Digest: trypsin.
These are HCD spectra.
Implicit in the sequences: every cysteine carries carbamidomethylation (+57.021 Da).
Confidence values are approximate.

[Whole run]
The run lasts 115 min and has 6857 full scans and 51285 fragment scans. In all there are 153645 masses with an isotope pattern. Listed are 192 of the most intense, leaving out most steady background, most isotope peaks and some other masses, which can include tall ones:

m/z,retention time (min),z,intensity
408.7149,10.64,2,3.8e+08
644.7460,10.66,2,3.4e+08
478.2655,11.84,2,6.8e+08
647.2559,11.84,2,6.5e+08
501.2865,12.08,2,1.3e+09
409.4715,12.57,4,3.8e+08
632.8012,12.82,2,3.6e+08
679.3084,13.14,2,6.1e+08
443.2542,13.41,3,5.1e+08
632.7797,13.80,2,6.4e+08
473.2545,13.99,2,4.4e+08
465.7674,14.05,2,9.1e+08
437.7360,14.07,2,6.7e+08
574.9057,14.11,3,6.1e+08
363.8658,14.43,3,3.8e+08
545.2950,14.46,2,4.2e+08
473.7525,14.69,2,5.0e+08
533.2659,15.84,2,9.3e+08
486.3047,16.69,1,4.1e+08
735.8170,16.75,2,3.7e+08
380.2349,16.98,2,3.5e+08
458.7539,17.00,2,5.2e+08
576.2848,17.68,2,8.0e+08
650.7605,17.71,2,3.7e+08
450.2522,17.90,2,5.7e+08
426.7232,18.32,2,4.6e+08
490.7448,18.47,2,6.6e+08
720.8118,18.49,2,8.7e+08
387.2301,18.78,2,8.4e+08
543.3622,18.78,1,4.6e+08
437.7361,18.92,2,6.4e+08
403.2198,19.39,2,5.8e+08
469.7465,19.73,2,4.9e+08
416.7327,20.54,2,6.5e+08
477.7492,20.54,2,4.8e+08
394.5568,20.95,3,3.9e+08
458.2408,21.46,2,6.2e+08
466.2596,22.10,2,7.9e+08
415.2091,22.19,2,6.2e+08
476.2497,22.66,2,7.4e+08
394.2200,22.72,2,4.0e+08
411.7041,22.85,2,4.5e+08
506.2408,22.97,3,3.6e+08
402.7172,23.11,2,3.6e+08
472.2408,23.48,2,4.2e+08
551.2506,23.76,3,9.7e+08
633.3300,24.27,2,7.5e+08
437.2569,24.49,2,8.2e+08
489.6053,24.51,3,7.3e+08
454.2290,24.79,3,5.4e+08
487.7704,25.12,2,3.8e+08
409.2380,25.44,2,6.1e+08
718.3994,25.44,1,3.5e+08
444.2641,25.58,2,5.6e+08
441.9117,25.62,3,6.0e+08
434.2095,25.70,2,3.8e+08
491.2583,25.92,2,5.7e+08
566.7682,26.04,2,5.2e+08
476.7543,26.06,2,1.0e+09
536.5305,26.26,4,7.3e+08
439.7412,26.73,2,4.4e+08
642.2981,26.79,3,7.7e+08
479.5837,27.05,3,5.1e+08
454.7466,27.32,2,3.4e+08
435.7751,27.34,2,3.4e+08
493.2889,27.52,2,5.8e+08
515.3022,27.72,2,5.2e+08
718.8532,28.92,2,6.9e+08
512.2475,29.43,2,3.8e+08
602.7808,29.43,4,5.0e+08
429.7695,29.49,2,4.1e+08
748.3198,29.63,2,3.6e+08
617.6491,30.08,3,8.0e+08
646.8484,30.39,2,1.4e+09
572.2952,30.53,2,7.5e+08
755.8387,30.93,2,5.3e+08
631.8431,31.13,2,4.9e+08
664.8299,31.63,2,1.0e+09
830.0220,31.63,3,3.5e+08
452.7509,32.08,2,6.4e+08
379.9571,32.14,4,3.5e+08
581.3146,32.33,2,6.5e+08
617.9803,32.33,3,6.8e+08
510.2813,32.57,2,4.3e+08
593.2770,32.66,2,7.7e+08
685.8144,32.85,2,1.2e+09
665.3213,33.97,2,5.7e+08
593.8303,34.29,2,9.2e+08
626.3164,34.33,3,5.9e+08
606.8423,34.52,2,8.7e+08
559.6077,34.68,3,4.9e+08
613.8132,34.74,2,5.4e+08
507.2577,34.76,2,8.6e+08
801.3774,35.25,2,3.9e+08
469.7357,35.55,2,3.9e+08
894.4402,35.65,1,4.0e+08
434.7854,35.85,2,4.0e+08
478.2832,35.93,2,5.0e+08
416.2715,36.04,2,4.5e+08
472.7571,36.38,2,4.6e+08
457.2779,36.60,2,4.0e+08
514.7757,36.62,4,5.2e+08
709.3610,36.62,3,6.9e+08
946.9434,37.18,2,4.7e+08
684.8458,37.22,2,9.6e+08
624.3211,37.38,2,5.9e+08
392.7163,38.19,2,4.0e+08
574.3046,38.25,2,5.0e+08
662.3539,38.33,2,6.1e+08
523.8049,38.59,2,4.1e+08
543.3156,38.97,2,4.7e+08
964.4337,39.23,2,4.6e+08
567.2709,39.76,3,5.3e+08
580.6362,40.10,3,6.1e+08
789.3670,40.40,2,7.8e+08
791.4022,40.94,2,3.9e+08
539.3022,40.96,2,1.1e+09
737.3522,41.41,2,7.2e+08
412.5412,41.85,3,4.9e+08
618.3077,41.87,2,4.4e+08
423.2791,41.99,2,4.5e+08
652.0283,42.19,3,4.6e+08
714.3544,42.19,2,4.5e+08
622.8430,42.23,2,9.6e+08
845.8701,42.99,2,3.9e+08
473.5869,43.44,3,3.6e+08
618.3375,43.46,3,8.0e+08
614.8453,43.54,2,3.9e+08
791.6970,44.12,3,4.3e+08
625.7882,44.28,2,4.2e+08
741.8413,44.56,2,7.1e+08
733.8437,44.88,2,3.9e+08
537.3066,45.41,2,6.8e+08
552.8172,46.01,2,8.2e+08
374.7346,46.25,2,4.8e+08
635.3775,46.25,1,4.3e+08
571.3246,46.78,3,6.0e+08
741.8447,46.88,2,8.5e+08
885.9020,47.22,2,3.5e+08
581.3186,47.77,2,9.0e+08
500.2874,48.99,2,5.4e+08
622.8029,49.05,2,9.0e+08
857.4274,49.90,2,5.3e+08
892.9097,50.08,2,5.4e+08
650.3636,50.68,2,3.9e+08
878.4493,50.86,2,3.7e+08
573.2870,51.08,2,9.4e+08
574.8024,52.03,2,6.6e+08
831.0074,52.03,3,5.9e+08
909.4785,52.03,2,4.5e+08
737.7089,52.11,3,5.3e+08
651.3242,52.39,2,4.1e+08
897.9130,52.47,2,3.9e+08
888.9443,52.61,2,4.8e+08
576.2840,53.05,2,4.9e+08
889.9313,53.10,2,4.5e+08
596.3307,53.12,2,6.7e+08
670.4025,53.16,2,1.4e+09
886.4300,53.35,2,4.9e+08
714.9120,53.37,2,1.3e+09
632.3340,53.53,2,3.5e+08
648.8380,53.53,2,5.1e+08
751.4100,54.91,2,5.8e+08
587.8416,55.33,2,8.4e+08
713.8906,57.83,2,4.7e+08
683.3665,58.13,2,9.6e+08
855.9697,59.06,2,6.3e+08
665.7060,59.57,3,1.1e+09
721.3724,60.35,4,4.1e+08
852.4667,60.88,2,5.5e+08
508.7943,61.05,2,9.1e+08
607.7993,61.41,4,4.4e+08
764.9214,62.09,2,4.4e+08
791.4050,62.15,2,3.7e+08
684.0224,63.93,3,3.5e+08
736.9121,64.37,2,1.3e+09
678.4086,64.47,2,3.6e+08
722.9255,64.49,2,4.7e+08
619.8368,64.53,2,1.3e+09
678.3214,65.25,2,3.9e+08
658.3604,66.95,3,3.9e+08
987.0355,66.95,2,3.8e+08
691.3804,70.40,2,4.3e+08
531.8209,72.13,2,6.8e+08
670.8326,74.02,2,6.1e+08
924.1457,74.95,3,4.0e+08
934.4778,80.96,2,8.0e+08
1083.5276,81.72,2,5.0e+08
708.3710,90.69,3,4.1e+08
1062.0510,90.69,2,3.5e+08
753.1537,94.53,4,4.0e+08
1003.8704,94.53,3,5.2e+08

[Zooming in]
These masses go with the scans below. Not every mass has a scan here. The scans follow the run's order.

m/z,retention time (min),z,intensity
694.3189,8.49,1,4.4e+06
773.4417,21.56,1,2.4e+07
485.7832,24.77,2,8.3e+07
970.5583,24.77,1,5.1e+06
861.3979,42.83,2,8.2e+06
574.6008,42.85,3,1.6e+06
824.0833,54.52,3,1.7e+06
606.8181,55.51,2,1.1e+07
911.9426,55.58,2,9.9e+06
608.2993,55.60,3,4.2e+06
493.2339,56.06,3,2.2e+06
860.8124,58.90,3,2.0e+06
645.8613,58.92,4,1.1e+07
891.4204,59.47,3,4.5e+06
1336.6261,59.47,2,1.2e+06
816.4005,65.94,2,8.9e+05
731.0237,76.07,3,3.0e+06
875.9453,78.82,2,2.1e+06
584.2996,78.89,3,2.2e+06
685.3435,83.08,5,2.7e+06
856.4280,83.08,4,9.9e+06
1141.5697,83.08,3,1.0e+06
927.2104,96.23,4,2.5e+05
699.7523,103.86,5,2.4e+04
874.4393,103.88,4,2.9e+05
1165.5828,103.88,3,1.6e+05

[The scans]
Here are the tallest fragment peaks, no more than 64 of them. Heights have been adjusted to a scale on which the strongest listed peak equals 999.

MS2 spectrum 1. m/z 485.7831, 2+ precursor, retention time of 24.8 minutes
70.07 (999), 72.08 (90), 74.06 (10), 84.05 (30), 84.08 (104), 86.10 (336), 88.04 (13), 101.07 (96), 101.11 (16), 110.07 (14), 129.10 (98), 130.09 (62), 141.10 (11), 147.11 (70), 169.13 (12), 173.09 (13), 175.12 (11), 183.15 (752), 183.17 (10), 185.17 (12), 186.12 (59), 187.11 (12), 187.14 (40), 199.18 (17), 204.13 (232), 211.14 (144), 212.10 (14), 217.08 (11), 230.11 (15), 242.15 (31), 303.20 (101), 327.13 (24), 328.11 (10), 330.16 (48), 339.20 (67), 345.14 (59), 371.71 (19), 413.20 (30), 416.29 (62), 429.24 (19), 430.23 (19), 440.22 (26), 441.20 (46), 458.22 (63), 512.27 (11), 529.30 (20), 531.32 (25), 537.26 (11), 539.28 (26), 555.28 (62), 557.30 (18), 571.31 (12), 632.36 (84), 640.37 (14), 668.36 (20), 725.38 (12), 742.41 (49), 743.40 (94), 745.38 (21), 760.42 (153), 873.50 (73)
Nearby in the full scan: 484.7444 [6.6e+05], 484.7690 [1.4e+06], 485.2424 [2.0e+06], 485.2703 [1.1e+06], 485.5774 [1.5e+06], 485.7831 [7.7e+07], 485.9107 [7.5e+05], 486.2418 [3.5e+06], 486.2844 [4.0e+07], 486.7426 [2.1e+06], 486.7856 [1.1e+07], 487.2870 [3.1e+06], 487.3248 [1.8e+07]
Rank 1: PIQTDLVGK
Confidence: 99%
Annotated peaks:
m/z 70.07: immonium P
m/z 72.08: immonium V
m/z 74.06: immonium T
m/z 84.05: immonium Q-17
m/z 84.08: immonium K-17
m/z 86.10: immonium L/I
m/z 88.04: immonium D
m/z 101.07: immonium Q
m/z 101.11: immonium K
m/z 129.10: y1-18
m/z 130.09: y1-17
m/z 147.11: y1
m/z 183.15: a2
m/z 186.12: y2-18
m/z 187.11: y2-17
m/z 204.13: y2
m/z 211.14: b2
m/z 212.10: QT-18 internal
m/z 217.08: TD internal
m/z 230.11: QT internal
m/z 242.15: IQ internal
m/z 303.20: y3
m/z 327.13: QTD-18 internal
m/z 330.16: TDL internal
m/z 339.20: b3
m/z 345.14: QTD internal
m/z 371.71: y7-18^2
m/z 416.29: y4
m/z 429.24: TDLV internal
m/z 458.22: IQTD internal
m/z 531.32: y5
m/z 555.28: b5
m/z 632.36: y6
m/z 640.37: a6
m/z 668.36: b6
m/z 742.41: y7-18
m/z 743.40: y7-17
m/z 760.42: y7
m/z 873.50: y8

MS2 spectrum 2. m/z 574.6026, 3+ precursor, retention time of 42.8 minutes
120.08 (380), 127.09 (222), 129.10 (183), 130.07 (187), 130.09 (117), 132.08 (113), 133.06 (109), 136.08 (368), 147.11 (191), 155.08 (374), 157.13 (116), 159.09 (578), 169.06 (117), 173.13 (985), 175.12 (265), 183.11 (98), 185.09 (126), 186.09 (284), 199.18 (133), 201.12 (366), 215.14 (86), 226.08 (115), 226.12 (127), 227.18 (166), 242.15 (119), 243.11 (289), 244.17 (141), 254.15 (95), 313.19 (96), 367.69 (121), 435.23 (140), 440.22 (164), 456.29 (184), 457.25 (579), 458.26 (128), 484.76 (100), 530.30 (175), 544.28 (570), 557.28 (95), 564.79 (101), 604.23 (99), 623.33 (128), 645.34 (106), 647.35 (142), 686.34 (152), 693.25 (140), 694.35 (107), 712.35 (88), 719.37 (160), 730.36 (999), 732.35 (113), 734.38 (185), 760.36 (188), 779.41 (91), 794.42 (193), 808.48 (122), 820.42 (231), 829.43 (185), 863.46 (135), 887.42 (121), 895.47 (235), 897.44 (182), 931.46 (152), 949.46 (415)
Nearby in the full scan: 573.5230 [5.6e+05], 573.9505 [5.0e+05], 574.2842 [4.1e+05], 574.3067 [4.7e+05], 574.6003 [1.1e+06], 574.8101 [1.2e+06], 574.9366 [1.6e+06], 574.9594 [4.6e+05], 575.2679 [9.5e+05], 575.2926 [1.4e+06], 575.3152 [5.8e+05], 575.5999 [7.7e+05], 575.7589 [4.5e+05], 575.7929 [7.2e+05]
Rank 1: NQYDGDVTVWSPQGR
Confidence: 99%
Annotated peaks:
m/z 136.08: immonium Y
m/z 159.09: immonium W
m/z 175.12: y1
m/z 226.08: b2-17
m/z 243.11: b2
m/z 440.22: y4-17
m/z 457.25: y4
m/z 544.28: y5
m/z 693.25: b6
m/z 712.35: y6-18
m/z 730.36: y6
m/z 829.43: y7

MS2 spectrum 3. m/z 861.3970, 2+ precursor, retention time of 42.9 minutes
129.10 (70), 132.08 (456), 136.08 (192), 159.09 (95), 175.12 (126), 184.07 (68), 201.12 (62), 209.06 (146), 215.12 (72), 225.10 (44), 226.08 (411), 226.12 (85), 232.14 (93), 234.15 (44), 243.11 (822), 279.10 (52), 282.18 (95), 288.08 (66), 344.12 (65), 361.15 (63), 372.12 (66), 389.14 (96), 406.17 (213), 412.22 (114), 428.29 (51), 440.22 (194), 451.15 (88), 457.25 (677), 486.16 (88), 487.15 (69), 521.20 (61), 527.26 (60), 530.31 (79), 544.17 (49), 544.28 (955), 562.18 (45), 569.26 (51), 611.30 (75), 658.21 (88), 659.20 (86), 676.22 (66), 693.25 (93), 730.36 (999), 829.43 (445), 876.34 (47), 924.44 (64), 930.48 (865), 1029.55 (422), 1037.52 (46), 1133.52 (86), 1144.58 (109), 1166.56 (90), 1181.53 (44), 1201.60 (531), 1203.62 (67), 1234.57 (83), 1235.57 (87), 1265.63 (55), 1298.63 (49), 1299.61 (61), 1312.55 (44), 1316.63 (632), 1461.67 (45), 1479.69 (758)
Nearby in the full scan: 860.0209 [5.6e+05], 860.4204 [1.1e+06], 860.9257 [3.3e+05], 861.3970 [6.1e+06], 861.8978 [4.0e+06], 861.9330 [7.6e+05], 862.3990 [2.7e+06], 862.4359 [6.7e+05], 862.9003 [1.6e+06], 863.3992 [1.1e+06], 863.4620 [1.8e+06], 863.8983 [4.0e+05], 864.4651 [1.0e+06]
The same neutral mass as scan 2, in a different charge state and at about the same time. The peaks in common include scan 2's b2, b6, y1, y4, y5, y6 and y7.
Rank 1: NQYDGDVTVWSPQGR
Confidence: 99%
Annotated peaks:
m/z 136.08: immonium Y
m/z 159.09: immonium W
m/z 175.12: y1
m/z 201.12: VT internal
m/z 215.12: a2
m/z 225.10: b2-18
m/z 226.08: b2-17
m/z 232.14: y2
m/z 243.11: b2
m/z 279.10: YD internal
m/z 288.08: DGD internal
m/z 389.14: b3-17
m/z 406.17: b3
m/z 440.22: y4-17
m/z 451.15: YDGD internal
m/z 457.25: y4
m/z 521.20: b4
m/z 527.26: y5-17
m/z 544.28: y5
m/z 676.22: b6-17
m/z 693.25: b6
m/z 730.36: y6
m/z 829.43: y7
m/z 876.34: b8-17
m/z 930.48: y8
m/z 1029.55: y9
m/z 1144.58: y10
m/z 1201.60: y11
m/z 1316.63: y12
m/z 1461.67: y13-18
m/z 1479.69: y13

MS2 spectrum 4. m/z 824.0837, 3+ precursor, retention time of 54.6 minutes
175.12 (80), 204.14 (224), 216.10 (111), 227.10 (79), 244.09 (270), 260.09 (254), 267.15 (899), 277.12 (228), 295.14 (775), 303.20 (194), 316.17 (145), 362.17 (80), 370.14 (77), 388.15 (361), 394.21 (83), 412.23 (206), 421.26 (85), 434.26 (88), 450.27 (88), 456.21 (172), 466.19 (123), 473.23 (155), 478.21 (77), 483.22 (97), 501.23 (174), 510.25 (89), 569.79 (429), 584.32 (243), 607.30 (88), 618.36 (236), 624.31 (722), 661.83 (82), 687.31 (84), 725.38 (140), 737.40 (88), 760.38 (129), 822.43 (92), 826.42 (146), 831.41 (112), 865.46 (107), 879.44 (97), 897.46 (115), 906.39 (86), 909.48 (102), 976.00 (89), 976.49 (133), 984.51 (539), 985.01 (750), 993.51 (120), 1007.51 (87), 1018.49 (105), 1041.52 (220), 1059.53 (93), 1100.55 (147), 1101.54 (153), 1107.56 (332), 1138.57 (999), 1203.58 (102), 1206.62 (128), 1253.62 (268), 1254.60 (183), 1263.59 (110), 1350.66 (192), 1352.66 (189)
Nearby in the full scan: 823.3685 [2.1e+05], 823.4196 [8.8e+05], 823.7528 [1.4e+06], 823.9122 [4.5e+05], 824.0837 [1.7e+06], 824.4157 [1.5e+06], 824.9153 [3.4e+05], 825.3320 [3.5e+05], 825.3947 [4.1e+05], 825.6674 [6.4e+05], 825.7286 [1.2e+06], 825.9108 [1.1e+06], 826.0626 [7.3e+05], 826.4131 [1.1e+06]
Rank 1: SGDQLPLNQQNHNLSGFPAFVGK selected as M+2
Confidence: 85%
Annotated peaks:
m/z 204.14: y2
m/z 260.09: b3
m/z 303.20: y3
m/z 370.14: b4-18
m/z 388.15: b4
m/z 450.27: y4
m/z 473.23: a5
m/z 483.22: b5-18
m/z 501.23: b5
m/z 618.36: y6
m/z 822.43: y15^2
m/z 879.44: y16^2
m/z 909.48: y9
m/z 976.00: y18-17^2
m/z 984.51: y18^2
m/z 985.01: y18^2 M+1

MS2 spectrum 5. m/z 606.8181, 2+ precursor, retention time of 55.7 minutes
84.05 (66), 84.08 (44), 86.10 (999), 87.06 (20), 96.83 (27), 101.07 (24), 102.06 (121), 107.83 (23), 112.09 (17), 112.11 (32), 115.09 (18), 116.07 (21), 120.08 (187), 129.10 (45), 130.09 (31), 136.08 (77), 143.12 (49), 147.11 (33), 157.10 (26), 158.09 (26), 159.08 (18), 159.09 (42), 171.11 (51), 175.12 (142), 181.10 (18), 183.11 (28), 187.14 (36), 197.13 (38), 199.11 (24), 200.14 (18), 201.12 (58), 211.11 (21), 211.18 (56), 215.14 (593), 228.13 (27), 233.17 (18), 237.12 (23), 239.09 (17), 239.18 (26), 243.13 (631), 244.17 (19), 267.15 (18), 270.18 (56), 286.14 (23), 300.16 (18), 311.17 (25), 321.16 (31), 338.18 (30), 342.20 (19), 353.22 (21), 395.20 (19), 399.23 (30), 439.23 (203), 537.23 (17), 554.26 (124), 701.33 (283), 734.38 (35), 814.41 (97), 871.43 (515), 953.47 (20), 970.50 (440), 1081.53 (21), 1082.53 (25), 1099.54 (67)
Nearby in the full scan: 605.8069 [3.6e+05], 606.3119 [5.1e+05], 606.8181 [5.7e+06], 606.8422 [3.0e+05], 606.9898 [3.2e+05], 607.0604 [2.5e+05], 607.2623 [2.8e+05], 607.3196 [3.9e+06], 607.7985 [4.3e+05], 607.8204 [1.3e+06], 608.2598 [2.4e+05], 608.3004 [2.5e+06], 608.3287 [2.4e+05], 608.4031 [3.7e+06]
Rank 1: LEVGLFDTYR
Confidence: 99%
Annotated peaks:
m/z 84.05: immonium E-18
m/z 86.10: immonium L/I
m/z 102.06: immonium E
m/z 112.09: immonium R-17
m/z 120.08: immonium F
m/z 129.10: VG-28 internal
m/z 136.08: immonium Y
m/z 143.12: GL-28 internal
m/z 157.10: VG internal
m/z 158.09: y1-17
m/z 171.11: GL internal
m/z 175.12: y1
m/z 215.14: a2
m/z 243.13: b2
m/z 270.18: VGL internal
m/z 286.14: EVG internal
m/z 321.16: y2-17
m/z 338.18: y2
m/z 342.20: b3
m/z 399.23: b4
m/z 439.23: y3
m/z 537.23: y4-17
m/z 554.26: y4
m/z 701.33: y5
m/z 814.41: y6
m/z 871.43: y7
m/z 953.47: y8-17
m/z 970.50: y8
m/z 1081.53: y9-18
m/z 1082.53: y9-18 M+1
m/z 1099.54: y9

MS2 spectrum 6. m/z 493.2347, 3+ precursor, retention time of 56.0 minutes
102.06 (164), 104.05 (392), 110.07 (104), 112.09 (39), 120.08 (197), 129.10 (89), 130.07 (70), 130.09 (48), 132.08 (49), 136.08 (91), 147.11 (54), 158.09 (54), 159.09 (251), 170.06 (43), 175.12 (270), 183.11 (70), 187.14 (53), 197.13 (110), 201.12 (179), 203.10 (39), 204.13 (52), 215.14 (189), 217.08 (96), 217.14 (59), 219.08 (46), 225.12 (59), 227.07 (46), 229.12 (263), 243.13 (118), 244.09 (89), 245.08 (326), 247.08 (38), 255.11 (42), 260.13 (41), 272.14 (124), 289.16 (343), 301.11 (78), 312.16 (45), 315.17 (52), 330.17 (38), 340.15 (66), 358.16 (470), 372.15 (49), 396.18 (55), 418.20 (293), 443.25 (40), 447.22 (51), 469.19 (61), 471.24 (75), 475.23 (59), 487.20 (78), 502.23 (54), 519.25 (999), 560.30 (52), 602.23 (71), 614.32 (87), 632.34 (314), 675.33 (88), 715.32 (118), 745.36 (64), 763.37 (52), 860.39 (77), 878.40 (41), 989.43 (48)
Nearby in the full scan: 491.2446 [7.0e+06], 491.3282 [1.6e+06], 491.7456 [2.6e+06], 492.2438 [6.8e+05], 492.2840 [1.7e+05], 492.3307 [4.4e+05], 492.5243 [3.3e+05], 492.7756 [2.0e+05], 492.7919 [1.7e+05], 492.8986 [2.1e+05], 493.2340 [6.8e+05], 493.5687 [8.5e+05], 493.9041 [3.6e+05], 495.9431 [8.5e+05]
Rank 1: IDELEDMLTENR
Confidence: 99%
Annotated peaks:
m/z 102.06: immonium E
m/z 104.05: immonium M
m/z 112.09: immonium R-17
m/z 158.09: y1-17
m/z 175.12: y1
m/z 187.14: LT-28 internal
m/z 197.13: LT-18 internal
m/z 201.12: a2
m/z 215.14: LT internal
m/z 217.08: DE-28 internal
m/z 219.08: DM-28 internal
m/z 225.12: EL-18 internal
m/z 227.07: DE-18 internal
m/z 229.12: b2
m/z 243.13: EL internal
m/z 244.09: EN internal
m/z 245.08: DE internal
m/z 247.08: DM internal
m/z 260.13: y4^2
m/z 272.14: y2-17
m/z 289.16: y2
m/z 330.17: a3
m/z 340.15: b3-18
m/z 358.16: b3
m/z 418.20: y3
m/z 443.25: a4
m/z 471.24: b4
m/z 487.20: DELE internal
m/z 502.23: y4-17
m/z 519.25: y4
m/z 614.32: y5-18
m/z 632.34: y5
m/z 715.32: b6
m/z 745.36: y6-18
m/z 763.37: y6
m/z 860.39: y7-18
m/z 878.40: y7
m/z 989.43: y8-18

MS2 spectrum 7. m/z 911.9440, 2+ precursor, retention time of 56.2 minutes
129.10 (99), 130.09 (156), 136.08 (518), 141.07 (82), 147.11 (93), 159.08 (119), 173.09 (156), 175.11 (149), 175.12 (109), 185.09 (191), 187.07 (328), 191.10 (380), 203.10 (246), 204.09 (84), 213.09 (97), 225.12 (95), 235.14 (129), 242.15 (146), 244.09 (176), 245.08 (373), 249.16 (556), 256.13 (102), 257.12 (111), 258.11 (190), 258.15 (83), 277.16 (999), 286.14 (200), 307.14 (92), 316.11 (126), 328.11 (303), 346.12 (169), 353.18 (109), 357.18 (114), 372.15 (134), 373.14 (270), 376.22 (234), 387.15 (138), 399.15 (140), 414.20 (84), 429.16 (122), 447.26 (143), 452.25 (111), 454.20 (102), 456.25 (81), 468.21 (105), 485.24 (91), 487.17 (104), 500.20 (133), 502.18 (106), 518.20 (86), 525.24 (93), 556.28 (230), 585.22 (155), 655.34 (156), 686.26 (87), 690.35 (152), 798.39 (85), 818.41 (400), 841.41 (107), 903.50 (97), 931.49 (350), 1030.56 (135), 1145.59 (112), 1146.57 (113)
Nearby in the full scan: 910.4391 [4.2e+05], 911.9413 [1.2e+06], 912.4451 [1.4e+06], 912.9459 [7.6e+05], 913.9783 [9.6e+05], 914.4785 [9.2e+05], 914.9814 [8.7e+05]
Rank 1: LYVADQQLVDAADETTA
Confidence: 99%
Annotated peaks:
m/z 136.08: immonium Y
m/z 173.09: y2-18
m/z 191.10: y2
m/z 249.16: a2
m/z 258.11: DAA internal
m/z 277.16: b2
m/z 286.14: VAD internal
m/z 316.11: ADE internal
m/z 328.11: DET-18 internal
m/z 346.12: DET internal
m/z 357.18: VDAA internal
m/z 372.15: DQQ internal
m/z 373.14: DAAD internal
m/z 376.22: b3
m/z 387.15: AADE internal
m/z 414.20: VADQ internal
m/z 447.26: b4
m/z 456.25: QLVD internal
m/z 485.24: DQQL internal
m/z 690.35: b6
m/z 818.41: b7
m/z 903.50: a8
m/z 931.49: b8
m/z 1030.56: b9
m/z 1145.59: b10

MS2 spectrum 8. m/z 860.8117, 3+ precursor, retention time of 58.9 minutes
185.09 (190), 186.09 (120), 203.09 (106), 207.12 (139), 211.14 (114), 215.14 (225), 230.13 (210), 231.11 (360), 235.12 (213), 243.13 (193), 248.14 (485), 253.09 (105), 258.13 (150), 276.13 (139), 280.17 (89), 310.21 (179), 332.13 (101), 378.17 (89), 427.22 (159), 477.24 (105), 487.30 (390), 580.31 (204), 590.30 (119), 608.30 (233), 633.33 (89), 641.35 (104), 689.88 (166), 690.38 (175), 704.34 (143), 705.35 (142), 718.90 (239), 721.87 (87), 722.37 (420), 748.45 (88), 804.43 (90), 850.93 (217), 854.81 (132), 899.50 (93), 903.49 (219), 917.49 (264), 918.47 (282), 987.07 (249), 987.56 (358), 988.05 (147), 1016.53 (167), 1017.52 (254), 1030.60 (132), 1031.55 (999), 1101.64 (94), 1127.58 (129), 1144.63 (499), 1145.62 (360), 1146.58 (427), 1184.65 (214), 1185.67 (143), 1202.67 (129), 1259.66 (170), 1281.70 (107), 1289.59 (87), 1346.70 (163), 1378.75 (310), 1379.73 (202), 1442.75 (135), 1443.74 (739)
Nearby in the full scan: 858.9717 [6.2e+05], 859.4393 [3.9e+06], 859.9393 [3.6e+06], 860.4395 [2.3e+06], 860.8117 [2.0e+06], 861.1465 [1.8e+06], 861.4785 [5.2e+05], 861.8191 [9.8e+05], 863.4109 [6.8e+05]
Rank 1: ELIDHPLVIATPHLGASTIDAQLR
Confidence: 99%
Annotated peaks:
m/z 215.14: a2
m/z 243.13: b2
m/z 310.21: PLV internal
m/z 487.30: y4
m/z 580.31: a5
m/z 590.30: b5-18
m/z 608.30: b5
m/z 641.35: y12^2
m/z 689.88: y13^2
m/z 690.38: y13^2 M+1
m/z 705.35: b6
m/z 718.90: b13^2
m/z 854.81: precursor-18^3
m/z 899.50: b8-18
m/z 903.49: y8
m/z 987.07: y19^2
m/z 987.56: y19^2 M+1
m/z 1030.60: b9
m/z 1031.55: y10
m/z 1101.64: b10
m/z 1144.63: y11
m/z 1202.67: b11
m/z 1281.70: y12
m/z 1378.75: y13

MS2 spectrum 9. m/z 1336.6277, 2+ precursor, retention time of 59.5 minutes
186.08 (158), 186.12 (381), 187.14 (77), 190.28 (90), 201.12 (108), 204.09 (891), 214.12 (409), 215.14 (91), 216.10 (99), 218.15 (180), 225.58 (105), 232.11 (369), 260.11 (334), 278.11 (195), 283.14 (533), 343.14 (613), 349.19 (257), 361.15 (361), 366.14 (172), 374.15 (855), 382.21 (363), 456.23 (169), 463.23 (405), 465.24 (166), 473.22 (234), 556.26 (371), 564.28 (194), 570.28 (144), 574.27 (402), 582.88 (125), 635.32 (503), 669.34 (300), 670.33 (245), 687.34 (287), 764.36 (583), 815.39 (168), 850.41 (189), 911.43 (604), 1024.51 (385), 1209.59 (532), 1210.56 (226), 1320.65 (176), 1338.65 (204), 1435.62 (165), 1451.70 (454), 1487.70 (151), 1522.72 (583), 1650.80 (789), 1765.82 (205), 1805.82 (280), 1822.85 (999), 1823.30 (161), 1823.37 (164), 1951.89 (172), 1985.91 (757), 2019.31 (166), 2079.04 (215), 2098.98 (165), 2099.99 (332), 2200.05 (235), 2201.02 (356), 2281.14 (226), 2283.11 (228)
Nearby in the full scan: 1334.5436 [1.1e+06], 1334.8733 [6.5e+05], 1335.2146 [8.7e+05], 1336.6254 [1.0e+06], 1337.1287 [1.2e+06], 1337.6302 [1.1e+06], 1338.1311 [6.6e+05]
Rank 1: NVCVTLYGDGAANQGQLFEATNMAK
Confidence: 99%
Annotated peaks:
m/z 186.12: a2
m/z 187.14: TL-28 internal
m/z 201.12: y2-17
m/z 214.12: b2
m/z 215.14: TL internal
m/z 216.10: TN internal
m/z 218.15: y2
m/z 232.11: VC-28 internal
m/z 260.11: VC internal
m/z 343.14: CVT-18 internal
m/z 349.19: y3
m/z 361.15: CVT internal
m/z 374.15: b3
m/z 463.23: y4
m/z 473.22: b4
m/z 556.26: b5-18
m/z 564.28: y5
m/z 574.27: b5
m/z 635.32: y6
m/z 669.34: y12^2
m/z 670.33: b6-17
m/z 687.34: b6
m/z 764.36: y7
m/z 850.41: b7
m/z 911.43: y8
m/z 1024.51: y9
m/z 1209.59: y11
m/z 1451.70: y13
m/z 1522.72: y14
m/z 1650.80: y16
m/z 1765.82: y17
m/z 1805.82: y18-17
m/z 1822.85: y18
m/z 1985.91: y19
m/z 2098.98: y20
m/z 2099.99: y20 M+1
m/z 2200.05: y21

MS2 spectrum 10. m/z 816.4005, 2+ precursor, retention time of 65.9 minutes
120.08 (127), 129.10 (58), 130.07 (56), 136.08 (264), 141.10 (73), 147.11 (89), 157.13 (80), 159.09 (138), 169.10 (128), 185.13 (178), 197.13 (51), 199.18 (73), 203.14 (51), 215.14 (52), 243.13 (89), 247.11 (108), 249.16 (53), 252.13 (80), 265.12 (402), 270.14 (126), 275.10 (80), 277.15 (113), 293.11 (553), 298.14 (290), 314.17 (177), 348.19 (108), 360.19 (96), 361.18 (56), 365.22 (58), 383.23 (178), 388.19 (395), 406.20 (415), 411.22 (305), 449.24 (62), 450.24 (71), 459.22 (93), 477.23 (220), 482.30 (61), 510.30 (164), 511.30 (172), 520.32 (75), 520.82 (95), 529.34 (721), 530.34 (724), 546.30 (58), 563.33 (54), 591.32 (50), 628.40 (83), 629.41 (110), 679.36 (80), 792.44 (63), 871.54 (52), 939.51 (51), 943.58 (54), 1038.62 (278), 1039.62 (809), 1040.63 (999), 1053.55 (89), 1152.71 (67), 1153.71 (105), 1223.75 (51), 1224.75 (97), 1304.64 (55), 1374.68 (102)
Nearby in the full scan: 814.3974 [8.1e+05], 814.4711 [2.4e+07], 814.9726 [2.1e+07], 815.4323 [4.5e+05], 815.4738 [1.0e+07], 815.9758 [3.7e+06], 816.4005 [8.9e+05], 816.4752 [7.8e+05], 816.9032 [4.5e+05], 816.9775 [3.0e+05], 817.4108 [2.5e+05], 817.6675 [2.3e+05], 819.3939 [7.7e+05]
Rank 1: WAASYNFLYNLNR
Confidence: 90%
Annotated peaks:
m/z 120.08: immonium F
m/z 136.08: immonium Y
m/z 159.09: immonium W
m/z 679.36: y5
m/z 792.44: y6
m/z 939.51: y7
m/z 1053.55: y8
m/z 1374.68: y11

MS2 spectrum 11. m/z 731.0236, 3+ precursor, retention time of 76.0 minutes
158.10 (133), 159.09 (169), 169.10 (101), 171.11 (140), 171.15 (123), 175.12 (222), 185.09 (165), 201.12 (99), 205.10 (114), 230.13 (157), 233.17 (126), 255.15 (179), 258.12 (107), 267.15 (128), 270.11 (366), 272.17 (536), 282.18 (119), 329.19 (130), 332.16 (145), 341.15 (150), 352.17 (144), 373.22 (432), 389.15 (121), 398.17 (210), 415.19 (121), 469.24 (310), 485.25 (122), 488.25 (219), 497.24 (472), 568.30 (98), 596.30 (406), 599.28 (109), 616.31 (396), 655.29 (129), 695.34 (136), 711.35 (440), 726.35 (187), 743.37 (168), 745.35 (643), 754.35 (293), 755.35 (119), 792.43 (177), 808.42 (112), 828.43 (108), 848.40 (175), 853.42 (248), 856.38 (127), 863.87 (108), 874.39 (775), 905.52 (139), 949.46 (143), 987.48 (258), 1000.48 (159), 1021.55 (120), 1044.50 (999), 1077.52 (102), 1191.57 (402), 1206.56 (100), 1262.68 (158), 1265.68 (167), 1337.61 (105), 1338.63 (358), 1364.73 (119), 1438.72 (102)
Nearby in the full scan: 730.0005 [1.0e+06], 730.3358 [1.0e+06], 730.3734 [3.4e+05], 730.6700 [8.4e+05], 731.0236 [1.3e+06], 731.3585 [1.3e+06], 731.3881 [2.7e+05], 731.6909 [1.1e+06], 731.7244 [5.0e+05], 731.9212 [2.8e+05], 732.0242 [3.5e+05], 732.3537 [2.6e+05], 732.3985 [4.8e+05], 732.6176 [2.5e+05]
Rank 1: WAPGDAGVVFFGLEEQDTPR
Confidence: 99%
Annotated peaks:
m/z 159.09: immonium W
m/z 169.10: AP internal
m/z 171.11: GL internal
m/z 175.12: y1
m/z 205.10: FG internal
m/z 230.13: a2
m/z 255.15: y2-17
m/z 258.12: b2
m/z 270.11: PGD internal
m/z 272.17: y2
m/z 341.15: APGD internal
m/z 352.17: FFG internal
m/z 373.22: y3
m/z 398.17: PGDAG internal
m/z 488.25: y4
m/z 497.24: PGDAGV internal
m/z 599.28: y5-17
m/z 616.31: y5
m/z 655.29: b7
m/z 745.35: y6
m/z 754.35: b8
m/z 853.42: b9
m/z 856.38: y7-18
m/z 874.39: y7
m/z 987.48: y8
m/z 1000.48: b10
m/z 1044.50: y9
m/z 1191.57: y10
m/z 1338.63: y11
Probable co-eluting peptide: TTFLDCLMEQTHPEFYR, 3+, precursor 730.00. Ions: y3 485.25, y5 711.35, y6 848.40, y9 1206.56

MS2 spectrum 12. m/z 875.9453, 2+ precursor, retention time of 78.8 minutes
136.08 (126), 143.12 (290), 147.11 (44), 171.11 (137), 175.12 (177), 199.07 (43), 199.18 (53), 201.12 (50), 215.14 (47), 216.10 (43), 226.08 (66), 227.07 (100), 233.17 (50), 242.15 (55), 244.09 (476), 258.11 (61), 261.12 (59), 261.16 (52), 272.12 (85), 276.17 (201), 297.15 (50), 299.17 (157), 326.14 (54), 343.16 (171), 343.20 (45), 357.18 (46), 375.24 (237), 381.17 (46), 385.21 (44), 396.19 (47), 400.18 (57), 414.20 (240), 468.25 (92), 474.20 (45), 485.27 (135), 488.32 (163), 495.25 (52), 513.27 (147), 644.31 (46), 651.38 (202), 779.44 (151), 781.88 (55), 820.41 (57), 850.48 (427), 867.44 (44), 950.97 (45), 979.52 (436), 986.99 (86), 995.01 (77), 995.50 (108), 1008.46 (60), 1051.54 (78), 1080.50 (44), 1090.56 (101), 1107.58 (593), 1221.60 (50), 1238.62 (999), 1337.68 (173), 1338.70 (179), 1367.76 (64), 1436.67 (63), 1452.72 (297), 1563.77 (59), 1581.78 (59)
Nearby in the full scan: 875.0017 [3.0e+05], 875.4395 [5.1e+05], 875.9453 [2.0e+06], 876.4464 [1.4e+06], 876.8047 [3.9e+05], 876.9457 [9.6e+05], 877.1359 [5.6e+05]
Rank 1: GIQDVMQEAQYLVTR
Confidence: 99%
Annotated peaks:
m/z 136.08: immonium Y
m/z 143.12: a2
m/z 171.11: b2
m/z 175.12: y1
m/z 201.12: VT internal
m/z 216.10: QD-28 internal
m/z 242.15: IQ internal
m/z 244.09: QD internal
m/z 258.11: QE internal
m/z 276.17: y2
m/z 299.17: b3
m/z 343.16: QDV internal
m/z 357.18: IQD internal
m/z 375.24: y3
m/z 396.19: b4-18
m/z 414.20: b4
m/z 474.20: QDVM internal
m/z 485.27: a5
m/z 488.32: y4
m/z 495.25: b5-18
m/z 513.27: b5
m/z 644.31: b6
m/z 651.38: y5
m/z 779.44: y6
m/z 781.88: y13-18^2
m/z 850.48: y7
m/z 979.52: y8
m/z 1090.56: y9-17
m/z 1107.58: y9
m/z 1221.60: y10-17
m/z 1238.62: y10
m/z 1337.68: y11
m/z 1452.72: y12

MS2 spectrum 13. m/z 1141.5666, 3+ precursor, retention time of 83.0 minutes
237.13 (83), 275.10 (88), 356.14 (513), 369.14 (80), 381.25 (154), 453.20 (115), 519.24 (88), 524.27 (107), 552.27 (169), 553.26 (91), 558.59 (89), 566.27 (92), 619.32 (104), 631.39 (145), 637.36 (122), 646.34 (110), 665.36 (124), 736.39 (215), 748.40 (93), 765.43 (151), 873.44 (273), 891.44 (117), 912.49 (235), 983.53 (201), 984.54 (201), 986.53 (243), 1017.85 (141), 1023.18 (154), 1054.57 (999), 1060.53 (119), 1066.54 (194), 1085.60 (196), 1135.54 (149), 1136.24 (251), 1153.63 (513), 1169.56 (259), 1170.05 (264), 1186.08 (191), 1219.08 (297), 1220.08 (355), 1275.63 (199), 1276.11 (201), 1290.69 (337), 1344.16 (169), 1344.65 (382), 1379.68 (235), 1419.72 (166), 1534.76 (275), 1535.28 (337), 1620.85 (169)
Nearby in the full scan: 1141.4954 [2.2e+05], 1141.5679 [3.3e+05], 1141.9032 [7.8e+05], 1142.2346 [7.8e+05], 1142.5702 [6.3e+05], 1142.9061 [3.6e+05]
Rank 1: PEEPVLAHIVSQMENESNQHVAAFTYNVLR
Confidence: 90%
Annotated peaks:
m/z 237.13: HV internal
m/z 356.14: b3
m/z 381.25: PVLA internal
m/z 453.20: b4
m/z 552.27: b5
m/z 631.39: PVLAHI internal
m/z 637.36: a6
m/z 665.36: b6
m/z 736.39: b7
m/z 748.40: y6-17
m/z 765.43: y6
m/z 873.44: b8
m/z 912.49: y7
m/z 983.53: y8
m/z 984.54: y8 M+1
m/z 986.53: b9
m/z 1023.18: y27^3
m/z 1054.57: y9
m/z 1085.60: b10
m/z 1135.54: b20^2
m/z 1153.63: y10
m/z 1169.56: y20^2
m/z 1219.08: y21^2
m/z 1275.63: y22^2
m/z 1290.69: y11
m/z 1344.16: y23^2
m/z 1344.65: y23^2 M+1
m/z 1379.68: y24^2

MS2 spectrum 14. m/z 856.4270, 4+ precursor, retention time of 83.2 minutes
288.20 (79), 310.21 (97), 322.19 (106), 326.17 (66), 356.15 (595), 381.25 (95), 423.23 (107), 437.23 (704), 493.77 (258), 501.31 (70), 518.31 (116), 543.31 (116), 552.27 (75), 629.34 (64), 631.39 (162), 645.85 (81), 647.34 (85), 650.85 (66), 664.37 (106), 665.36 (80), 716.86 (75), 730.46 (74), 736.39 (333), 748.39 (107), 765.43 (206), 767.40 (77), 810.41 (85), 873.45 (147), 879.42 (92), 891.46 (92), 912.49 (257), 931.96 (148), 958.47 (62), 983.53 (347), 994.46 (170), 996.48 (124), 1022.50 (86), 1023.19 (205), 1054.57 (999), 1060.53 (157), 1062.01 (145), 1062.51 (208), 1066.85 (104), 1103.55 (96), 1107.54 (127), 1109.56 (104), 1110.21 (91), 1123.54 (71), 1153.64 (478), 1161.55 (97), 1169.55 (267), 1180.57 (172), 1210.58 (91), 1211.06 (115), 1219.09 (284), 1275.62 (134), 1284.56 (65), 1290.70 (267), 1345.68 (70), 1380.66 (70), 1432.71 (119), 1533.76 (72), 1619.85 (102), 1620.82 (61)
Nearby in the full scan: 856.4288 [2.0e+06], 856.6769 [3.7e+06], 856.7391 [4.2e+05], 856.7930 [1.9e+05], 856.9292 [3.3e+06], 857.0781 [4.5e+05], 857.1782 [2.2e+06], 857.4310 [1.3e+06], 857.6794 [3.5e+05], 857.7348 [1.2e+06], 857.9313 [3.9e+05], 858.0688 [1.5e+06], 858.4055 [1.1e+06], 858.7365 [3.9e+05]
Same neutral mass as scan 13, at another charge and at about the same time. Shared peaks include scan 13's y8, y9, y10, y11, y20^2, y21^2, y22^2 and y27^3.
Rank 1: PEEPVLAHIVSQMENESNQHVAAFTYNVLR
Confidence: 99%
Annotated peaks:
m/z 288.20: y2
m/z 310.21: PVL internal
m/z 322.19: LAH internal
m/z 326.17: EPV internal
m/z 356.15: b3
m/z 381.25: PVLA internal
m/z 437.23: b8^2
m/z 493.77: b9^2
m/z 501.31: y4
m/z 543.31: b10^2
m/z 552.27: b5
m/z 631.39: PVLAHI internal
m/z 645.85: y11^2
m/z 647.34: b6-18
m/z 650.85: b12^2
m/z 664.37: y5
m/z 736.39: b7
m/z 765.43: y6
m/z 810.41: y14^2
m/z 873.45: b8
m/z 912.49: y7
m/z 931.96: y16^2
m/z 983.53: y8
m/z 994.46: b18-17^2
m/z 996.48: y17^2
m/z 1023.19: y27^3
m/z 1054.57: y9
m/z 1062.01: y18^2
m/z 1062.51: y18^2 M+1
m/z 1153.64: y10
m/z 1169.55: y20^2
m/z 1210.58: y21-17^2
m/z 1219.09: y21^2
m/z 1275.62: y22^2
m/z 1290.70: y11

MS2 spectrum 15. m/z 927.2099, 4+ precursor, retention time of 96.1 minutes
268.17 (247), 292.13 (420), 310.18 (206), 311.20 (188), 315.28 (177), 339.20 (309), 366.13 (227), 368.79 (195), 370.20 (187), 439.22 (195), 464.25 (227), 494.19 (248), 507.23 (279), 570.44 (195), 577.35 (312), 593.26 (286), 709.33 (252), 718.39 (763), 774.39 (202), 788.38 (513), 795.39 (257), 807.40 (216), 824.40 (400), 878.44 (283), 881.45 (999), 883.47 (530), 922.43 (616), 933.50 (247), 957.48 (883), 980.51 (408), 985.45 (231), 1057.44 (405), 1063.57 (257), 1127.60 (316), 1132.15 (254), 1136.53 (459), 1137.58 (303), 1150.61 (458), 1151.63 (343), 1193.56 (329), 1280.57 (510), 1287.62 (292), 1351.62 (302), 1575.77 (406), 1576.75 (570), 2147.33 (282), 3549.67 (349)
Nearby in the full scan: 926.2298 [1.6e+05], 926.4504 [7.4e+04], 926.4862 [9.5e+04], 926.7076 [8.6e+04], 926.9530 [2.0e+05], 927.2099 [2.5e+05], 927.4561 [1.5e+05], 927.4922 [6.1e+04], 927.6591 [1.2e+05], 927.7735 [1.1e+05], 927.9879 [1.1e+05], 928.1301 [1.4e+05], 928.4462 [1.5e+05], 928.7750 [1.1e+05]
Rank 1: DSYQVYFPLMTTMVLPGIAPMLQHSNVTEEYK selected as M+3
Confidence: 90%
Annotated peaks:
m/z 310.18: y2
m/z 366.13: b3
m/z 439.22: y3
m/z 494.19: b4
m/z 593.26: b5
m/z 788.38: y13^2
m/z 957.48: y17^2
m/z 1063.57: y19^2
m/z 1575.77: y13

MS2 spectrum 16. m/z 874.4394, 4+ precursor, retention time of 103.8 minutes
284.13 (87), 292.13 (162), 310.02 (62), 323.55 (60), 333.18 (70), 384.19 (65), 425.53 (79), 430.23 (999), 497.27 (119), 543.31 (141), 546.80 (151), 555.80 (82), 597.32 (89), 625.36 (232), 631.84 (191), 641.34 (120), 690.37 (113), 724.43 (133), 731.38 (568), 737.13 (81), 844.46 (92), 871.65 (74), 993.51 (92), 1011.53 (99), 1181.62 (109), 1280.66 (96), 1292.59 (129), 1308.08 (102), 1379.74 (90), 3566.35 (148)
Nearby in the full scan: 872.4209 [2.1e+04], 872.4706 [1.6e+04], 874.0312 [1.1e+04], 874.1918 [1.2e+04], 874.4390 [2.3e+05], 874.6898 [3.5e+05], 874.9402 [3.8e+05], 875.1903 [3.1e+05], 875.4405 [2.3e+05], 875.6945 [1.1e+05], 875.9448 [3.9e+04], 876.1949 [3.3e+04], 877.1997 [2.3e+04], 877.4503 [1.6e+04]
Rank 1: VPDSLIVADTVTSVYQISQSVGCCAIGMIPDAK
Confidence: 90%
Annotated peaks:
m/z 284.13: PDA internal
m/z 292.13: YQ internal
m/z 333.18: y3
m/z 430.23: y4
m/z 543.31: y5
m/z 625.36: b6
m/z 724.43: b7
m/z 731.38: y7
m/z 844.46: y8
m/z 993.51: b10-18
m/z 1011.53: b10
m/z 1280.66: b13-18
m/z 1292.59: y12
m/z 1379.74: b14-18

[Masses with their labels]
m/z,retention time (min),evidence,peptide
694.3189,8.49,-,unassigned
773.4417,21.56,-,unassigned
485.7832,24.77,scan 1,PIQTDLVGK
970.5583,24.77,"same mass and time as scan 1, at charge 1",PIQTDLVGK
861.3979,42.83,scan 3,NQYDGDVTVWSPQGR
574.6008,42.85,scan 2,NQYDGDVTVWSPQGR
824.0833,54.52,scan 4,SGDQLPLNQQNHNLSGFPAFVGK selected as M+2
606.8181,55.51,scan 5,LEVGLFDTYR
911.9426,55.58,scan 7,LYVADQQLVDAADETTA
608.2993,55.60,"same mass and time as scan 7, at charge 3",LYVADQQLVDAADETTA
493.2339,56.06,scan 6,IDELEDMLTENR
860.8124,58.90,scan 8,ELIDHPLVIATPHLGASTIDAQLR
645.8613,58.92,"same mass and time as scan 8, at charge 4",ELIDHPLVIATPHLGASTIDAQLR
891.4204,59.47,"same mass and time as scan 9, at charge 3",NVCVTLYGDGAANQGQLFEATNMAK
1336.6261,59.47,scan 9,NVCVTLYGDGAANQGQLFEATNMAK
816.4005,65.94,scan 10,WAASYNFLYNLNR
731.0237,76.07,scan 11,WAPGDAGVVFFGLEEQDTPR
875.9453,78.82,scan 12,GIQDVMQEAQYLVTR
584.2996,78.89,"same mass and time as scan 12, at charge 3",GIQDVMQEAQYLVTR
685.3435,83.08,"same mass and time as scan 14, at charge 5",PEEPVLAHIVSQMENESNQHVAAFTYNVLR
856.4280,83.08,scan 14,PEEPVLAHIVSQMENESNQHVAAFTYNVLR
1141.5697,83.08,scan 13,PEEPVLAHIVSQMENESNQHVAAFTYNVLR
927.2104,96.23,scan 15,DSYQVYFPLMTTMVLPGIAPMLQHSNVTEEYK selected as M+3
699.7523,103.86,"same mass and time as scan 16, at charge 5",VPDSLIVADTVTSVYQISQSVGCCAIGMIPDAK
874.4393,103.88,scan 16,VPDSLIVADTVTSVYQISQSVGCCAIGMIPDAK
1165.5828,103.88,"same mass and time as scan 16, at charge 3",VPDSLIVADTVTSVYQISQSVGCCAIGMIPDAK